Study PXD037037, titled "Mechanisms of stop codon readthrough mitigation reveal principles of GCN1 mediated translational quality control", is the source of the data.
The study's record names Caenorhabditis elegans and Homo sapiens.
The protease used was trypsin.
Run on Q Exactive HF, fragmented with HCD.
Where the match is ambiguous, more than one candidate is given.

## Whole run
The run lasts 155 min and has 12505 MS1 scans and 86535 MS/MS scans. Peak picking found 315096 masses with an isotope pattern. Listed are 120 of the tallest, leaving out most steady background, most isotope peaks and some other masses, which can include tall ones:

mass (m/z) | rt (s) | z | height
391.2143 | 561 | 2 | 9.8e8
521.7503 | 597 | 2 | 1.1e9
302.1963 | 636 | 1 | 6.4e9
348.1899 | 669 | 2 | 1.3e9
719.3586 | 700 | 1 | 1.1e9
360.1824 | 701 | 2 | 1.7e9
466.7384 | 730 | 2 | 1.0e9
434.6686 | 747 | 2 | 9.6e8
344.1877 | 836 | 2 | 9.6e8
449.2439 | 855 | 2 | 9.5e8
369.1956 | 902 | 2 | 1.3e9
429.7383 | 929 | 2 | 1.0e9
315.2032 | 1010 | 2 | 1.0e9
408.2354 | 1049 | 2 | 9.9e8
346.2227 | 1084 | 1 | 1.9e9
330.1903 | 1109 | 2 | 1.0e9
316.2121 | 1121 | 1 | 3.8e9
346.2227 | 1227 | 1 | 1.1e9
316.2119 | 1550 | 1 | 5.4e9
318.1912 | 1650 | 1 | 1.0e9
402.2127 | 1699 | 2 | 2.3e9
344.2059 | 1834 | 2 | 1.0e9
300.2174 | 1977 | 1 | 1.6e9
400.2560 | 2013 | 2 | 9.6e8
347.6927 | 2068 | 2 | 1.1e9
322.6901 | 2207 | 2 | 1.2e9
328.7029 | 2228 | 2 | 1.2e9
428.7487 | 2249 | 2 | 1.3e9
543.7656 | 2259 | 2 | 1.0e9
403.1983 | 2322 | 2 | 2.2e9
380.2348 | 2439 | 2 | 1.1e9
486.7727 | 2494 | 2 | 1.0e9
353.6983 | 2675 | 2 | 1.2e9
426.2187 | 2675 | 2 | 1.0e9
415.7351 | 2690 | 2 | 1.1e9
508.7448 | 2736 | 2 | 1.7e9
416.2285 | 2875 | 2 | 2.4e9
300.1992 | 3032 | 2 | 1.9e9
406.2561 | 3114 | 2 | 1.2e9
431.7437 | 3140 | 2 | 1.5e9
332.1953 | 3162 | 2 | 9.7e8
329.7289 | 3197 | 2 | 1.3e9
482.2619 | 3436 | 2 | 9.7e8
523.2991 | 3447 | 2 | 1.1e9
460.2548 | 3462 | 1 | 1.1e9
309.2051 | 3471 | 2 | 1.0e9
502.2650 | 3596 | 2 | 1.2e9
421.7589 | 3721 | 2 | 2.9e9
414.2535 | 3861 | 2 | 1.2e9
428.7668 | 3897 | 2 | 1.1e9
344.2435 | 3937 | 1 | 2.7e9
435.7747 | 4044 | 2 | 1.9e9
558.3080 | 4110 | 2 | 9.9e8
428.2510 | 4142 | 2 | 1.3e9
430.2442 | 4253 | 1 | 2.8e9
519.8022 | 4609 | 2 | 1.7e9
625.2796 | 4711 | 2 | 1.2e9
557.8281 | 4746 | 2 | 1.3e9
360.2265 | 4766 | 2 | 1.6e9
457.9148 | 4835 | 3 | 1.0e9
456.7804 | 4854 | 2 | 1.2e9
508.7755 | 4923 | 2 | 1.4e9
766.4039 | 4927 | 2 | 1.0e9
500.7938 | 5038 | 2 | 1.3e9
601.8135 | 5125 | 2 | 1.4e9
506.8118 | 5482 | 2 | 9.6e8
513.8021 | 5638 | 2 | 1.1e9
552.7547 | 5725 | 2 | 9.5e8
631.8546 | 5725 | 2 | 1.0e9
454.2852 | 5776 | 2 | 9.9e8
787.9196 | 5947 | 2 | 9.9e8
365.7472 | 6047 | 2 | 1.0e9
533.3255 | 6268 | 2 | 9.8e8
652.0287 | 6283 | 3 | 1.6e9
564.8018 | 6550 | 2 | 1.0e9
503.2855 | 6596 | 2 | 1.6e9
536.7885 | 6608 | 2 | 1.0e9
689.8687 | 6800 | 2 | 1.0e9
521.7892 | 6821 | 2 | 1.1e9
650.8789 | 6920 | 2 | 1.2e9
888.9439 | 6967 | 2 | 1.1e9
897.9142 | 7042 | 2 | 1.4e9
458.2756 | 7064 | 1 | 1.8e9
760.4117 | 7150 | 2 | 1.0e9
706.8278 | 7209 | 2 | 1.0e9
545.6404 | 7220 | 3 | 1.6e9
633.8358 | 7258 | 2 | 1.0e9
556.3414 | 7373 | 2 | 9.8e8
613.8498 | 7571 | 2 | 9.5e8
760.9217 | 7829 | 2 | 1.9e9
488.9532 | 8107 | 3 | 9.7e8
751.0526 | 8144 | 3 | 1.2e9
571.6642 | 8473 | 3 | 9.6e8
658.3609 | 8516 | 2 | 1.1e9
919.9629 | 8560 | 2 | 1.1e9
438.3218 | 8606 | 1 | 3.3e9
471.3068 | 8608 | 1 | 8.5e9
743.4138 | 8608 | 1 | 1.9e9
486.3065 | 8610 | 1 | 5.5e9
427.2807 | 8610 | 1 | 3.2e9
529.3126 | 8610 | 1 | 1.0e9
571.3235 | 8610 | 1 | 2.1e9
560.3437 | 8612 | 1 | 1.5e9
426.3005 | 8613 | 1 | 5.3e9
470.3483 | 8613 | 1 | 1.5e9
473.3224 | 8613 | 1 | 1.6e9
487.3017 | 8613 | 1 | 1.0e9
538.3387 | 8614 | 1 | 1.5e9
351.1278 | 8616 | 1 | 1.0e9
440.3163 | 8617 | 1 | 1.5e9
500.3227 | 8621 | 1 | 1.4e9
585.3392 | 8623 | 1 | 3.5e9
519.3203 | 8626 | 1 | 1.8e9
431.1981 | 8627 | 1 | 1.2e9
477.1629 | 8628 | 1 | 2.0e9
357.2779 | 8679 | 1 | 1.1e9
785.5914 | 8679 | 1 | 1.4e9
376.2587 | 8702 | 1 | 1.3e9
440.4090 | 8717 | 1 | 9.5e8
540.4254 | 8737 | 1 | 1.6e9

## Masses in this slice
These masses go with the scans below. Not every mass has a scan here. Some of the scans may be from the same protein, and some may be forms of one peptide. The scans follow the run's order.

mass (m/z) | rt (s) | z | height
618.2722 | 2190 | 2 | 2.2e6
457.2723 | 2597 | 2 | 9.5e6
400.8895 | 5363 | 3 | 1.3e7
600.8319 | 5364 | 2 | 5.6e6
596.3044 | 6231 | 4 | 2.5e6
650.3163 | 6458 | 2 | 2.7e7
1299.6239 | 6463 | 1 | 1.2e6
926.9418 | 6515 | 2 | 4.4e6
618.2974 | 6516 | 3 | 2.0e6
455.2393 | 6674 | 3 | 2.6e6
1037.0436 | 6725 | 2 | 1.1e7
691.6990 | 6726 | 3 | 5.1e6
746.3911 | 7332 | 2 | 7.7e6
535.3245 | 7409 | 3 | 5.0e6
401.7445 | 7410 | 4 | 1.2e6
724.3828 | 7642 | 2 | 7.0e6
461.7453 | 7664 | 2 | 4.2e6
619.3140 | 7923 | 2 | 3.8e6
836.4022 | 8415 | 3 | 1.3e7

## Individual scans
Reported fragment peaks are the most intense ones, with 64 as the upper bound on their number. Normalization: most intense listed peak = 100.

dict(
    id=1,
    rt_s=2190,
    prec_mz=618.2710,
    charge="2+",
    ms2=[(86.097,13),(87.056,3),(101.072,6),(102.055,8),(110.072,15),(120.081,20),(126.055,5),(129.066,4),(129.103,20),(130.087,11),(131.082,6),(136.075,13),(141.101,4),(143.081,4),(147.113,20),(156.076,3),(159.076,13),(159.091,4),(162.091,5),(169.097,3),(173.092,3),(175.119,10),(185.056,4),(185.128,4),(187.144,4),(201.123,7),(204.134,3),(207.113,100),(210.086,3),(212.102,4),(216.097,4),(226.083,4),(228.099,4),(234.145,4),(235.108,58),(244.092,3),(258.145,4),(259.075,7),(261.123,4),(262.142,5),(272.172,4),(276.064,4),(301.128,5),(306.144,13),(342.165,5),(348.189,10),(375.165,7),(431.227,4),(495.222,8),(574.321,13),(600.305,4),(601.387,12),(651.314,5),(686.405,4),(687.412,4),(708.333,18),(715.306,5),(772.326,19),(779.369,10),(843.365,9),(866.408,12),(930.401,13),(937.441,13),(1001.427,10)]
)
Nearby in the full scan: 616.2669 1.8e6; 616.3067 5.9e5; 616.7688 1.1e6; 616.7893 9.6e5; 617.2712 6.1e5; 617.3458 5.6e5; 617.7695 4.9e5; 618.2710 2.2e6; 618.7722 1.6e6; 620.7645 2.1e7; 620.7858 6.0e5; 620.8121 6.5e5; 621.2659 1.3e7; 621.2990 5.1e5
Possible sequences:
#1 SFASAGGYM[+15.9949]GGSK (confidence 99%)
Protein: Serine palmitoyltransferase 3 (sptl-3, Q9XVI6)
Peak identities:
101.072  internal AG-CO
120.081  immonium F
129.066  internal AG
129.103  y1-H2O
130.087  y1-NH3
131.082  internal AS-CO
136.075  immonium Y
147.113  y1
159.076  internal AS
207.113  a2
216.097  internal SAG
234.145  y2
235.108  b2
306.144  b3
348.189  y4
375.165  b4-H2O
431.227  y5-CH4SO
495.222  y5
708.333  y8-CH4SO
715.306  y7
772.326  y8
779.369  y9-CH4SO
843.365  y9
930.401  y10
937.441  y11-CH4SO
1001.427  y11

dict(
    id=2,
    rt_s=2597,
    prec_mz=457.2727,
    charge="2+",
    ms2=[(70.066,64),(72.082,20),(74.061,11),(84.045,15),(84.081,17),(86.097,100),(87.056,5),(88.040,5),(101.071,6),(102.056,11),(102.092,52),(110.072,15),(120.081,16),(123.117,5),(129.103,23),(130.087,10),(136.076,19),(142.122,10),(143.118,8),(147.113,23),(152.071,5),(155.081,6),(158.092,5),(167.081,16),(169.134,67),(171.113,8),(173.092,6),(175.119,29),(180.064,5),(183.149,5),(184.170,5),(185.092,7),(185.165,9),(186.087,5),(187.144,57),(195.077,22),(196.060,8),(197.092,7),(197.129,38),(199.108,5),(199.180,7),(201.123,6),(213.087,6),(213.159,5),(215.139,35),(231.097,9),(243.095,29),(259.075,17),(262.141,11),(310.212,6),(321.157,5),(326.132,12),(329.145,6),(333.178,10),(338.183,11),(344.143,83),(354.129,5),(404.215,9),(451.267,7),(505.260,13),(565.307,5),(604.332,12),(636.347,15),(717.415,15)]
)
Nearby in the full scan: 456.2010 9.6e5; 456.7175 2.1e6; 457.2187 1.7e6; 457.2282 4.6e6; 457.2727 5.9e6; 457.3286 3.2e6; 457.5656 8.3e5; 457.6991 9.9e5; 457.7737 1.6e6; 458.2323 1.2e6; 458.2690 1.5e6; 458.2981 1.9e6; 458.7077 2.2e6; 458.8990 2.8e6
Possible sequences:
#1 PVIVTAADK (confidence 99%)
Protein: Chromatin-remodeling complex ATPase chain isw-1 (isw-1, P41877)
Peak identities:
70.066  immonium P
72.082  immonium V
74.061  immonium T
84.081  immonium K-NH3
86.097  immonium L/I
88.040  immonium D
129.103  y1-H2O
130.087  y1-NH3
147.113  y1
169.134  a2
197.129  b2
262.141  y2
310.212  b3
333.178  y3
404.215  y4
505.260  y5
604.332  y6
717.415  y7

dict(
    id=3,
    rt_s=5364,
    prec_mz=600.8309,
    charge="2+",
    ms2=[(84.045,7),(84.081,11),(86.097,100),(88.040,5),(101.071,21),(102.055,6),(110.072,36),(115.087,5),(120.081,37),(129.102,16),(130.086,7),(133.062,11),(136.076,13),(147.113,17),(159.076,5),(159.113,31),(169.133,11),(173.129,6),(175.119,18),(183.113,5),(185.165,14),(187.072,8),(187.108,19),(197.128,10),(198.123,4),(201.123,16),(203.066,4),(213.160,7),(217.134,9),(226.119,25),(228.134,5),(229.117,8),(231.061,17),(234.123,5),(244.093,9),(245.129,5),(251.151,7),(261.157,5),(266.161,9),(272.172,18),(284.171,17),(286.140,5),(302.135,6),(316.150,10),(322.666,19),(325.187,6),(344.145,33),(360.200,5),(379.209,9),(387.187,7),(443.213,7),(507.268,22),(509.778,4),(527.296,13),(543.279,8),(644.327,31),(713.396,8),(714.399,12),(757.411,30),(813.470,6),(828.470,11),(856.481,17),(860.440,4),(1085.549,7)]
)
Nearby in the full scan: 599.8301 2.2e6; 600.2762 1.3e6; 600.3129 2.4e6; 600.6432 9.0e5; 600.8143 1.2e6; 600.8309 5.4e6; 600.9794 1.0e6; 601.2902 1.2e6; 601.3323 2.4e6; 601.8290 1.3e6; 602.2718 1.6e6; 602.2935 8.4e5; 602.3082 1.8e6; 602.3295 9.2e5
Possible sequences:
#1 FPQVQAFVHK (confidence 99%)
Protein: Selenoprotein F (CELE_Y76B12C.3, Q9N4C6)
Peak identities:
84.045  immonium Q-NH3
84.081  immonium K-NH3
101.071  immonium Q
110.072  immonium H
120.081  immonium F
129.102  y1-H2O
130.086  y1-NH3
147.113  y1
217.134  a2
245.129  b2
266.161  y2-H2O
284.171  y2
527.296  y9²⁺
828.470  y7

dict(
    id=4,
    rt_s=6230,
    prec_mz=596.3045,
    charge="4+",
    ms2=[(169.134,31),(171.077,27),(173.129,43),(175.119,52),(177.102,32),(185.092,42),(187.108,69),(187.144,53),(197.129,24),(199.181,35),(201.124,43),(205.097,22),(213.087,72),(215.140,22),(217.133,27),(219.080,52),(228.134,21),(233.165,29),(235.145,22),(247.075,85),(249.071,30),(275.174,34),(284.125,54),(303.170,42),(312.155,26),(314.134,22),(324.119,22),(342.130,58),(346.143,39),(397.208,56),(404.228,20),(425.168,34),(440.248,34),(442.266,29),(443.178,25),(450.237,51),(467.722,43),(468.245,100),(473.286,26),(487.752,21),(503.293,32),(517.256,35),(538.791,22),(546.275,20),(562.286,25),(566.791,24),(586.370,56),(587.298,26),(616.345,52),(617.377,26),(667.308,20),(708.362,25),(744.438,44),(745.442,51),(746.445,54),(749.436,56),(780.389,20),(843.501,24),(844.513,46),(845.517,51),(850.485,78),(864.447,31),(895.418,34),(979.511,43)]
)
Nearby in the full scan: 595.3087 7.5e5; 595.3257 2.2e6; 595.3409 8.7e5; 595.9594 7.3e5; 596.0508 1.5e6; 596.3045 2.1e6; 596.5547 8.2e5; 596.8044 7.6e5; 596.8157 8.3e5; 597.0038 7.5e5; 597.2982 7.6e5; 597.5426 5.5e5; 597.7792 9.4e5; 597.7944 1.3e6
Possible sequences: no reliable match

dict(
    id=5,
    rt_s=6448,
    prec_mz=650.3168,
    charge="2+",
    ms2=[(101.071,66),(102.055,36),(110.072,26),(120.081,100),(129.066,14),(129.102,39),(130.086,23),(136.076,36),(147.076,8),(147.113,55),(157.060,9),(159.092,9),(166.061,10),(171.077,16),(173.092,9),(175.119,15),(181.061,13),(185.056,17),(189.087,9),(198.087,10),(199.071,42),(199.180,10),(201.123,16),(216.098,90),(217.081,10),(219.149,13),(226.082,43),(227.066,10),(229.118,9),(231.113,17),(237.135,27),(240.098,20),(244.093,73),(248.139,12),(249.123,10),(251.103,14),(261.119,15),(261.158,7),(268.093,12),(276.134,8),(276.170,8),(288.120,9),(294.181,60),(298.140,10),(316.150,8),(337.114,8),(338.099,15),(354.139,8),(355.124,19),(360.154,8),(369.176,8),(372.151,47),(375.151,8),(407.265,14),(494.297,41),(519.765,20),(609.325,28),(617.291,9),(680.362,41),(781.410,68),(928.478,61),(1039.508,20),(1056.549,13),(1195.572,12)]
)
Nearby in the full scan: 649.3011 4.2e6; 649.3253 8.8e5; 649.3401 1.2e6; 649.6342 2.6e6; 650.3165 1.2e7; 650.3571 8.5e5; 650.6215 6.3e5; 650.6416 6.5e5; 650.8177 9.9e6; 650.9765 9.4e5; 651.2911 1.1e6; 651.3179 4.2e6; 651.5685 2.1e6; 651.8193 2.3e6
Possible sequences:
#1 NEQFTADSLFK (confidence 99%)
Protein: Peroxiredoxin-like 2A (CELE_R53.5, Q22020)
Peak identities:
101.071  immonium Q
102.055  immonium E
120.081  immonium F
129.102  y1-H2O
130.086  y1-NH3
147.113  y1
173.092  internal TA
201.123  internal SL
216.098  a2
226.082  b2-H2O
227.066  b2-NH3
231.113  internal FT-H2O
244.093  b2
248.139  internal QF-CO
249.123  internal FT
261.158  internal LF
276.134  internal QF
276.170  y2-H2O
288.120  internal TAD
294.181  y2
298.140  internal DSL-H2O
316.150  internal DSL
354.139  b3-H2O
355.124  b3-NH3
372.151  b3
375.151  internal TADS
407.265  y3
494.297  y4
519.765  y9-H2O²⁺
609.325  y5
680.362  y6
781.410  y7
928.478  y8
1039.508  y9-NH3

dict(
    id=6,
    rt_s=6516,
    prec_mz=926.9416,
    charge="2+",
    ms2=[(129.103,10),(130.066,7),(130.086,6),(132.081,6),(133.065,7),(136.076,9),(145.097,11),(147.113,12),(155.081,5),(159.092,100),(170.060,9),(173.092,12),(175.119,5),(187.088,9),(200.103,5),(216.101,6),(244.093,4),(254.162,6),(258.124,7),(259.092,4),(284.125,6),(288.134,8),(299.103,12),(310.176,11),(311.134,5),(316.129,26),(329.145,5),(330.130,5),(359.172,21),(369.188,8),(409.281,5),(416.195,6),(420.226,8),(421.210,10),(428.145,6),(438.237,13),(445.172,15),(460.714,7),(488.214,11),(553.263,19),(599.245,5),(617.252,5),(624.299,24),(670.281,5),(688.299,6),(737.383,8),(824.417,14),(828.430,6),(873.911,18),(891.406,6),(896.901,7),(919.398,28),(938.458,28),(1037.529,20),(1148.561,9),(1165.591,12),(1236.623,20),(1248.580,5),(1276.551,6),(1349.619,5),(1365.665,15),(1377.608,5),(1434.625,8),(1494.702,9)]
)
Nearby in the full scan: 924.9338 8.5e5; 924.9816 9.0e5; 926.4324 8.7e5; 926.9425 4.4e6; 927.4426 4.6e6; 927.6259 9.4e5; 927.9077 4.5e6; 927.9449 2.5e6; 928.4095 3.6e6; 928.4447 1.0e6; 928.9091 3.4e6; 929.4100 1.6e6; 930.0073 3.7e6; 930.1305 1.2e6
Possible sequences:
#1 TAWEEAQVNSLADQYK (confidence 99%)
Protein: Probable glutathione S-transferase 5 (gst-5, Q09596)
Peak identities:
129.103  y1-H2O
130.086  y1-NH3
136.076  immonium Y
145.097  a2
147.113  y1
155.081  b2-H2O
159.092  immonium W
173.092  b2
200.103  internal AQ
244.093  internal DQ
258.124  internal AW
259.092  internal EE
288.134  internal WE-CO
310.176  y2
311.134  internal EAQ-H2O
316.129  internal WE
329.145  internal EAQ
330.130  internal EEA
359.172  b3
420.226  y3-H2O
421.210  y3-NH3
438.237  y3
445.172  internal WEE
488.214  b4
553.263  y4
599.245  b5-H2O
617.252  b5
624.299  y5
670.281  b6-H2O
688.299  b6
737.383  y6
824.417  y7
938.458  y8
1037.529  y9
1148.561  y10-NH3
1165.591  y10
1236.623  y11
1365.665  y12
1494.702  y13

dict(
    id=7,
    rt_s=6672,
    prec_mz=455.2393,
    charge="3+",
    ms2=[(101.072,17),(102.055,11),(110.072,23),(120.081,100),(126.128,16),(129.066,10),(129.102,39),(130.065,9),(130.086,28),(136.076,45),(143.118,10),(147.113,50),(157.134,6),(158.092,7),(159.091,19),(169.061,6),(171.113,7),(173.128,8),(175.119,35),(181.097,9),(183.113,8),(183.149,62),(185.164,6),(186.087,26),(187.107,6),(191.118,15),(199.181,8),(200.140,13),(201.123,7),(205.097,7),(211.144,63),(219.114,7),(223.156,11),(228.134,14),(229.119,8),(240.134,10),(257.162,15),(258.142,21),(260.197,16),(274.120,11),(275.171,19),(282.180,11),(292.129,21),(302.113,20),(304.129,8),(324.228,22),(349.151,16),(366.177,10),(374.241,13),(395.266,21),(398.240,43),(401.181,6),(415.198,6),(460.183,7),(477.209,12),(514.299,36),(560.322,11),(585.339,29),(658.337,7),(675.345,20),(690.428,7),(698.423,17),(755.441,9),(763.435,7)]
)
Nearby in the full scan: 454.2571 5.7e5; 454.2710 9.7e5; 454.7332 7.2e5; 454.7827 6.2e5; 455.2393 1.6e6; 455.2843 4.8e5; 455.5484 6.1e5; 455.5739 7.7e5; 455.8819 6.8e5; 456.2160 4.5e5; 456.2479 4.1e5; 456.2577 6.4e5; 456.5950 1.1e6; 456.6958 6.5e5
Possible sequences:
#1 ANYQVIDWVQK (confidence 99%)
Protein: Calponin homology domain-containing protein (chdp-1, P91027)
Peak identities:
101.072  immonium Q
129.102  y1-H2O
130.086  y1-NH3
136.076  immonium Y
147.113  y1
158.092  a2
159.091  immonium W
169.061  b2-NH3
186.087  b2
257.162  y2-H2O
258.142  y2-NH3
275.171  y2
349.151  b3
374.241  y3
401.181  internal DWV
415.198  internal IDW
460.183  b4-NH3
477.209  b4
560.322  y4
675.345  y5

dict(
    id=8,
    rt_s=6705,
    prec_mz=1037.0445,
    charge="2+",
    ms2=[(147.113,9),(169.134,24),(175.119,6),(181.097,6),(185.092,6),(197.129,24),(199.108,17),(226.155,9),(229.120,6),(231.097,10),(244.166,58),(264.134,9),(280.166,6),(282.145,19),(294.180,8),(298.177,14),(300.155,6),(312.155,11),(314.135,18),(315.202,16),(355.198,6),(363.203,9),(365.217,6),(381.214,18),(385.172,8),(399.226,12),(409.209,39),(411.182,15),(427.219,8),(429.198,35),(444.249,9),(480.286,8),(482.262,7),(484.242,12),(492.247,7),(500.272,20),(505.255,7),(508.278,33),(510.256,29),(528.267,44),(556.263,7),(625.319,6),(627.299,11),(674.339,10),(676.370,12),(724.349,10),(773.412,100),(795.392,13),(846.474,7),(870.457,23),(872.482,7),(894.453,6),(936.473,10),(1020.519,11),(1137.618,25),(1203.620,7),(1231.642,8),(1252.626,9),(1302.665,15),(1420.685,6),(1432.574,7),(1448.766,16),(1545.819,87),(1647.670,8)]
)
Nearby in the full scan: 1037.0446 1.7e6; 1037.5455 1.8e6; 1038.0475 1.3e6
Possible sequences:
#1 VPTTEPPVDVPAPVTEEAPK (confidence 99%)
Protein: Calponin homology domain-containing protein (chdp-1, P91027)
Peak identities:
147.113  y1
169.134  a2
181.097  internal PT-H2O
197.129  b2
199.108  internal PT
226.155  y2-H2O
231.097  internal TE
244.166  y2
280.166  b3-H2O
282.145  internal PTT-H2O
294.180  internal PPV
298.177  b3
300.155  internal PTT
312.155  internal PVD
315.202  y3
365.217  internal VPAP
381.214  b4-H2O
399.226  b4
409.209  internal PPVD
427.219  y4-NH3
429.198  internal PTTE
444.249  y4
500.272  a5
508.278  internal PPVDV
510.256  b5-H2O
528.267  b5
556.263  y5-NH3
625.319  b6
627.299  internal PVTEEA
674.339  y6
676.370  y13²⁺
773.412  y7
870.457  y8
936.473  b9
1137.618  y11
1203.620  b12
1252.626  y12
1448.766  y14
1545.819  y15

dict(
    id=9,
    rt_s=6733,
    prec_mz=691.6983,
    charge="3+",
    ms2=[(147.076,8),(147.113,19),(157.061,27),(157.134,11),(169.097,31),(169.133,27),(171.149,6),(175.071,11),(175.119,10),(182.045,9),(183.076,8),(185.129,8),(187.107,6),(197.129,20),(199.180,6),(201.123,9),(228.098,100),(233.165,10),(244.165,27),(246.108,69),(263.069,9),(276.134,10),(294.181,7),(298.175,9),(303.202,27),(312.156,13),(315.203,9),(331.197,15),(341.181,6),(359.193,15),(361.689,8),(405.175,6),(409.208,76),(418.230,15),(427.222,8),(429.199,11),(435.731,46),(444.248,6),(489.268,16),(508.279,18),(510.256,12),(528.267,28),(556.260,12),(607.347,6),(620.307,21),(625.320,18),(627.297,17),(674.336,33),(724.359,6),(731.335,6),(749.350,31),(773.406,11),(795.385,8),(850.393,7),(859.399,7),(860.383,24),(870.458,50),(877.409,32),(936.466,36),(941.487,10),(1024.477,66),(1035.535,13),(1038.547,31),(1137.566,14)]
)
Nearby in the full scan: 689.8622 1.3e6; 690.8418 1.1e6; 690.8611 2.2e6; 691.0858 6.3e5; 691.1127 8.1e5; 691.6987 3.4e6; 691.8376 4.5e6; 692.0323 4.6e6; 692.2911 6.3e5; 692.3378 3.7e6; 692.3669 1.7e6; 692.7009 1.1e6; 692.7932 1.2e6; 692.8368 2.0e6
Same neutral mass as scan 8, in a different charge state and at about the same time. The peaks in common include that scan's b9, y1, y2, y3, y4, y6, y7 and y8.
Possible sequences:
#1 VPTTEPPVDVPAPVTEEAPK (confidence 99%)
Protein: Calponin homology domain-containing protein (chdp-1, P91027)
Peak identities:
147.113  y1
169.133  a2
197.129  b2
244.165  y2
294.181  internal PPV
298.175  b3
312.156  internal PVD
315.203  y3
409.208  internal PPVD
427.222  y4-NH3
429.199  internal PTTE
435.731  y8²⁺
444.248  y4
508.279  internal PPVDV
510.256  b5-H2O
528.267  b5
556.260  y5-NH3
625.320  b6
627.297  internal PVTEEA
674.336  y6
773.406  y7
870.458  y8
936.466  b9
941.487  y9
1035.535  b10
1038.547  y10
Likely also present: SSALFQEMADGVK, charge 2, m/z 691.84; its peaks: b2 175.071, b3 246.108, y3 303.202, b4 359.193, y4 418.230, y5 489.268, y6 620.307, y7 749.350, y8 877.409, y9 1024.477, y10 1137.566

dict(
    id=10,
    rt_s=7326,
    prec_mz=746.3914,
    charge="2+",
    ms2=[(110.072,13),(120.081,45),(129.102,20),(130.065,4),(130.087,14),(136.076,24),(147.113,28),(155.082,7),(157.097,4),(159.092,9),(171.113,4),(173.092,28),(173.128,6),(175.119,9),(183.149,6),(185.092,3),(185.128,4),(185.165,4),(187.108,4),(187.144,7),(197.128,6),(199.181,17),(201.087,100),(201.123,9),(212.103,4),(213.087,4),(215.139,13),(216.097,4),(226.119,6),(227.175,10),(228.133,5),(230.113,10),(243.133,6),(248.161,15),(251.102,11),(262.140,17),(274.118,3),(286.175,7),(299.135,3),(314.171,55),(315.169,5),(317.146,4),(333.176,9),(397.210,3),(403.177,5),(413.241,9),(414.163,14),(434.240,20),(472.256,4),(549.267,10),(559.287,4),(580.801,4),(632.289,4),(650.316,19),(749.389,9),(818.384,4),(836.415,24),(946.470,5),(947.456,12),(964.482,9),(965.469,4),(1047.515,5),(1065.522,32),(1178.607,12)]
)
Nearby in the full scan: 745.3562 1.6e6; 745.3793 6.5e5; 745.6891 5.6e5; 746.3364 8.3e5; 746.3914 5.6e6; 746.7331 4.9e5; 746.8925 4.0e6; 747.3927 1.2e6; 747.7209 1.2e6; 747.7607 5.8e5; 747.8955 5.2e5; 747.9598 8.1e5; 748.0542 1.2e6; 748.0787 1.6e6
Possible sequences:
#1 AELLTQSVTDWTK (confidence 99%)
Protein: Chromatin-remodeling complex ATPase chain isw-1 (isw-1, P41877)
Peak identities:
129.102  y1-H2O
130.087  y1-NH3
147.113  y1
159.092  immonium W
173.092  a2
173.128  internal VT-CO
187.108  internal SV
187.144  internal LT-CO
197.128  internal LT-H2O
199.181  internal LL-CO
201.087  b2
201.123  internal VT
212.103  internal TQ-H2O
215.139  internal LT
216.097  internal QS
227.175  internal LL
230.113  internal TQ
243.133  internal EL
248.161  y2
286.175  a3
299.135  internal TQS-H2O
314.171  b3
315.169  internal QSV
317.146  internal TQS
434.240  y3
549.267  y4
580.801  y10-H2O²⁺
650.316  y5
749.389  y6
836.415  y7
946.470  y8-H2O
947.456  y8-NH3
964.482  y8
1047.515  y9-H2O
1065.522  y9
1178.607  y10

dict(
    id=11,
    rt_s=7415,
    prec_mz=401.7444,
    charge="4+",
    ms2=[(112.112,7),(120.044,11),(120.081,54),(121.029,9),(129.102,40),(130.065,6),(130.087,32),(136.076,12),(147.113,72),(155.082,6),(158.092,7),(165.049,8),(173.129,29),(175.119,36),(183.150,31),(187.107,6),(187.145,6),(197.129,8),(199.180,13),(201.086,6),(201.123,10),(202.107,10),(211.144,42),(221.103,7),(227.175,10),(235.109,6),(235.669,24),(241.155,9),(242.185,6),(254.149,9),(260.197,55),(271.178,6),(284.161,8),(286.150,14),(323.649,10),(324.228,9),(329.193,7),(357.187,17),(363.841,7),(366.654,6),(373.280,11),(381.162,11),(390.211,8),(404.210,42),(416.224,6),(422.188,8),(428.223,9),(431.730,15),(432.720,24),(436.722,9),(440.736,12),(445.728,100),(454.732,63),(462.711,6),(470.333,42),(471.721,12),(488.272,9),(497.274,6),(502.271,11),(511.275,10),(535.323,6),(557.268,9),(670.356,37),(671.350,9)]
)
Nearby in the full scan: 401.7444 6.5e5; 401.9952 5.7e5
Possible sequences:
#1 REAAELHTLLPLLK (confidence 99%)
Protein: Peroxiredoxin-like 2A (CELE_R53.5, Q22020)
Peak identities:
129.102  y1-H2O
130.087  y1-NH3
147.113  y1
183.150  internal LP-CO
187.145  y3²⁺
199.180  internal LL-CO
201.086  internal EA
211.144  internal LP
227.175  internal LL
235.669  y4²⁺
242.185  y2-H2O
260.197  y2
286.150  b2
324.228  internal LLP
329.193  a3
357.187  b3
373.280  y3
404.210  b7²⁺
428.223  b4
445.728  b8-H2O²⁺
454.732  b8²⁺
470.333  y4
502.271  b9-H2O²⁺
511.275  b9²⁺
535.323  prec³⁺
557.268  b5
670.356  b6

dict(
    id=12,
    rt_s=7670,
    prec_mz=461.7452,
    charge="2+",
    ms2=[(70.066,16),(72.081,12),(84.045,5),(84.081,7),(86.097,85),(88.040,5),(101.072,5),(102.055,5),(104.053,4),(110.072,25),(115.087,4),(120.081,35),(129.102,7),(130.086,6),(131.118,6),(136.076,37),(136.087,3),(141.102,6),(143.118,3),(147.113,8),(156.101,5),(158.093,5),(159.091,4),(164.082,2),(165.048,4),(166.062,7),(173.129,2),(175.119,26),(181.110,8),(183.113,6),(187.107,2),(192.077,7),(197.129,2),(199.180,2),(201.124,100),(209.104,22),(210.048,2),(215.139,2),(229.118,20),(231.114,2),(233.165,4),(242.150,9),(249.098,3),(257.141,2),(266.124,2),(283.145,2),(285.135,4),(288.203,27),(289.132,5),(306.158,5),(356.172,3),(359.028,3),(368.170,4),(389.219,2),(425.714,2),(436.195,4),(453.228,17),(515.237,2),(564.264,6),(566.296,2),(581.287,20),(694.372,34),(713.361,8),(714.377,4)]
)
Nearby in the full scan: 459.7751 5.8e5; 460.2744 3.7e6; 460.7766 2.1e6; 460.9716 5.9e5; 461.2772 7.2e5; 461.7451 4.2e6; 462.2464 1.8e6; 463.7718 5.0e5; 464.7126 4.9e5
Possible sequences:
#1 DILQFMR (confidence 85%)
#2 another sequence or form (confidence 15%)
Protein: Chloride channel protein (clh-5, G5EGT4)
Peak identities:
84.045  immonium Q-NH3
86.097  immonium L/I
88.040  a1
101.072  immonium Q
104.053  immonium M
120.081  immonium F
158.093  y1-NH3
175.119  y1
201.124  a2
229.118  b2
242.150  internal LQ
289.132  y2-NH3
306.158  y2
389.219  internal LQF
453.228  y3
564.264  y4-NH3
581.287  y4
694.372  y5

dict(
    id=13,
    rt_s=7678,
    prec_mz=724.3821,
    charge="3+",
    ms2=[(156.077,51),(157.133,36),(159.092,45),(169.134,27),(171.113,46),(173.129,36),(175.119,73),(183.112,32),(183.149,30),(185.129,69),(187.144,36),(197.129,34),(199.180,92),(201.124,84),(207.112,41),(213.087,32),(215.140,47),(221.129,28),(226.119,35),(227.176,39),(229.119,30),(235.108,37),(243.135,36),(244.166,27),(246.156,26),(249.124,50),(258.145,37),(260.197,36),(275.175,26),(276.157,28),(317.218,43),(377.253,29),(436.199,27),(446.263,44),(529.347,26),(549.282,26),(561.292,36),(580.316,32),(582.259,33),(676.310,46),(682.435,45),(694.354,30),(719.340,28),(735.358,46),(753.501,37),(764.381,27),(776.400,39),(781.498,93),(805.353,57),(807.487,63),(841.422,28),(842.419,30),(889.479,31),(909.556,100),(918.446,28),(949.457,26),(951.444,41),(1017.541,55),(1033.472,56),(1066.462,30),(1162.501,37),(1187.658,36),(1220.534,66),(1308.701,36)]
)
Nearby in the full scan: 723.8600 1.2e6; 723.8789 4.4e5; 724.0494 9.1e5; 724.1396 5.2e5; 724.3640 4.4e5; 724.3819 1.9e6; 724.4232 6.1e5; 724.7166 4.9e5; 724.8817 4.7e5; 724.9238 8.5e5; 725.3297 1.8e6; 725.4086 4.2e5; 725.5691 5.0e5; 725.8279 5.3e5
Possible sequences:
#1 ILRLEGVQVEDLEDDGIEK as its M+1 isotope (confidence 99%)
Protein: Uncharacterized protein ZK632.12 (ZK632.12, P34657)
Peak identities:
199.180  a2
227.176  b2
258.145  y2-H2O
276.157  y2
446.263  y4
561.292  y5
676.310  y6
682.435  b6
753.501  a7
781.498  b7
805.353  y7
909.556  b8
918.446  y8
1033.472  y9
1162.501  y10

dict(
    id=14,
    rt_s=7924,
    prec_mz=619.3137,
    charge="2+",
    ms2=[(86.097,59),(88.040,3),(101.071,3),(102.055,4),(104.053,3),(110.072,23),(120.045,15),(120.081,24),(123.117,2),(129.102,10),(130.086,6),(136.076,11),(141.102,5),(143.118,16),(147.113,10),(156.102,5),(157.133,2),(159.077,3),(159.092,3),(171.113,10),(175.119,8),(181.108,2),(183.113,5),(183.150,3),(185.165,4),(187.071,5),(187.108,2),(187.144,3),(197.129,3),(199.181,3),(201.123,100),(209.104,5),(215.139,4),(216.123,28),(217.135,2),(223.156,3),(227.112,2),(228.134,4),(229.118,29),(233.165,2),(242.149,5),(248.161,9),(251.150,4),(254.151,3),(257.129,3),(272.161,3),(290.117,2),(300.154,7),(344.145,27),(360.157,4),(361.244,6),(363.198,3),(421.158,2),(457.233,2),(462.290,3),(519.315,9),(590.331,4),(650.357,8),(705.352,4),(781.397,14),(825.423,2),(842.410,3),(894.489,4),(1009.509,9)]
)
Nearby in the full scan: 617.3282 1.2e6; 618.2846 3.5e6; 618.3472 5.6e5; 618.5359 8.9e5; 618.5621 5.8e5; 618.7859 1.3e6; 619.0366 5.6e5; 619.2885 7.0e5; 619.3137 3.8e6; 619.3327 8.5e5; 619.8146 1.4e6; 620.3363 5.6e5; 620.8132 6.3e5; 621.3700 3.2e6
Possible sequences:
#1 DIDIMMGTLTK (confidence 99%)
Protein: Serine palmitoyltransferase 3 (sptl-3, Q9XVI6)
Peak identities:
86.097  immonium L/I
88.040  a1
104.053  immonium M
129.102  y1-H2O
130.086  y1-NH3
147.113  y1
159.077  internal GT
187.144  internal TL-CO
197.129  internal TL-H2O
201.123  a2
215.139  internal TL
229.118  b2
248.161  y2
254.151  internal GTL-H2O
272.161  internal GTL
290.117  internal MGT
344.145  b3
360.157  internal DIM
361.244  y3
421.158  internal MMGT
457.233  b4
462.290  y4
519.315  y5
650.357  y6
781.397  y7
894.489  y8
1009.509  y9

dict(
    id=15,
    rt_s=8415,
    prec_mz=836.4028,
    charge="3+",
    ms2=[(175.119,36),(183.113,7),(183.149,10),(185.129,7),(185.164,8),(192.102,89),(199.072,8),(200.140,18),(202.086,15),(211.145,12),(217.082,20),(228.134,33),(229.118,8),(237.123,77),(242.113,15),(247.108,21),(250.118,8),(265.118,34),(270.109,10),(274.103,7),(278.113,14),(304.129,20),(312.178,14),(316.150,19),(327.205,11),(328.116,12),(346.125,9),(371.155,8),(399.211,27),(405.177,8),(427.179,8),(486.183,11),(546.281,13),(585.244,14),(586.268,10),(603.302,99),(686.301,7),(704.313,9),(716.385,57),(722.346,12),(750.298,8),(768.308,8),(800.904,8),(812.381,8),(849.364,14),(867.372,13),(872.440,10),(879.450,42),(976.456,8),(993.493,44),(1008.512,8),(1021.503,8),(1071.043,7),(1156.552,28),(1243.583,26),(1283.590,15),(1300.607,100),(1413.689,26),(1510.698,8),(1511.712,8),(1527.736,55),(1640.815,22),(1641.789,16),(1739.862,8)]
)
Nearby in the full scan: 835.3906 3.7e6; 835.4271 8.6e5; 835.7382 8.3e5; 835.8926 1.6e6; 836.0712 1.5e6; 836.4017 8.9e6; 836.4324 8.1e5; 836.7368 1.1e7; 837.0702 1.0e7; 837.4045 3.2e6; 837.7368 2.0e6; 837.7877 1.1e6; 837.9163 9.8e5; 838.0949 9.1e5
Possible sequences:
#1 YTGTESEVINLGSYNYLGFSHR (confidence 99%)
Protein: Serine palmitoyltransferase 3 (sptl-3, Q9XVI6)
Peak identities:
175.119  y1
199.072  internal ES-H2O
200.140  internal IN-CO
217.082  internal ES
228.134  internal IN
229.118  internal EV
237.123  a2
247.108  b2-H2O
250.118  internal YN-CO
265.118  b2
278.113  internal YN
304.129  b3-H2O
312.178  y2
316.150  internal SEV
327.205  internal VIN
328.116  internal ESE-H2O
346.125  internal ESE
399.211  y3
405.177  b4-H2O
546.281  y4
586.268  y5-NH3
603.302  y5
716.385  y6
750.298  b7-H2O
768.308  b7
849.364  b8-H2O
867.372  b8
879.450  y7
976.456  y8-NH3
993.493  y8
1156.552  y9
1243.583  y10
1283.590  y11-NH3
1300.607  y11
1413.689  y12
1510.698  y13-NH3
1511.712  y13-NH3 iso1
1527.736  y13
1640.815  y14

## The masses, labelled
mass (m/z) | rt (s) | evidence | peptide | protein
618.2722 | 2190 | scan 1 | SFASAGGYM[+15.9949]GGSK | sptl-3
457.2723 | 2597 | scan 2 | PVIVTAADK | isw-1
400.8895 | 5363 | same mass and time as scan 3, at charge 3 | FPQVQAFVHK | Selenoprotein F (Q9N4C6)
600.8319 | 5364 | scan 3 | FPQVQAFVHK | Selenoprotein F (Q9N4C6)
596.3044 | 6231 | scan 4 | unassigned | -
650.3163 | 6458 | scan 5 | NEQFTADSLFK | Peroxiredoxin-like 2A (Q22020)
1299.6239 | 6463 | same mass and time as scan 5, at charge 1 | NEQFTADSLFK | Peroxiredoxin-like 2A (Q22020)
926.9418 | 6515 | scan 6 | TAWEEAQVNSLADQYK | gst-5
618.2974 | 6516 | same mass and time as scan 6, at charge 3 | TAWEEAQVNSLADQYK | gst-5
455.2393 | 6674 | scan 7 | ANYQVIDWVQK | chdp-1
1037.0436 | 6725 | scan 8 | VPTTEPPVDVPAPVTEEAPK | chdp-1
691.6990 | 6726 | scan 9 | VPTTEPPVDVPAPVTEEAPK | chdp-1
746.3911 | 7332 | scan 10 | AELLTQSVTDWTK | isw-1
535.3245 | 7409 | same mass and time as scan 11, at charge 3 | REAAELHTLLPLLK | Peroxiredoxin-like 2A (Q22020)
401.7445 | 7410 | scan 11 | REAAELHTLLPLLK | Peroxiredoxin-like 2A (Q22020)
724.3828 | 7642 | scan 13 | ILRLEGVQVEDLEDDGIEK as its M+1 isotope | ZK632.12
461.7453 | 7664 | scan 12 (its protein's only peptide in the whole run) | DILQFMR | clh-5 (rests on one peptide)
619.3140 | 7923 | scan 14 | DIDIMMGTLTK | sptl-3
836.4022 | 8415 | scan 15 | YTGTESEVINLGSYNYLGFSHR | sptl-3

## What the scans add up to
- Scans 1, 14 and 15: 3 peptides of Serine palmitoyltransferase 3 (sptl-3, Q9XVI6). These scans cover residues 129-150 and 335-358 of its 512 residues.
- Scans 2 and 10: 2 peptides of Chromatin-remodeling complex ATPase chain isw-1 (isw-1, P41877). These scans cover residues 792-804 and 976-984 of its 1009 residues.
- Scans 5 and 11: 2 peptides of Peroxiredoxin-like 2A (CELE_R53.5, Q22020). These scans cover residues 58-68 and 87-100 of its 219 residues.
- Scans 7, 8 and 9: 2 peptides of Calponin homology domain-containing protein (chdp-1, P91027). These scans cover residues 20-39 and 123-133 of its 338 residues.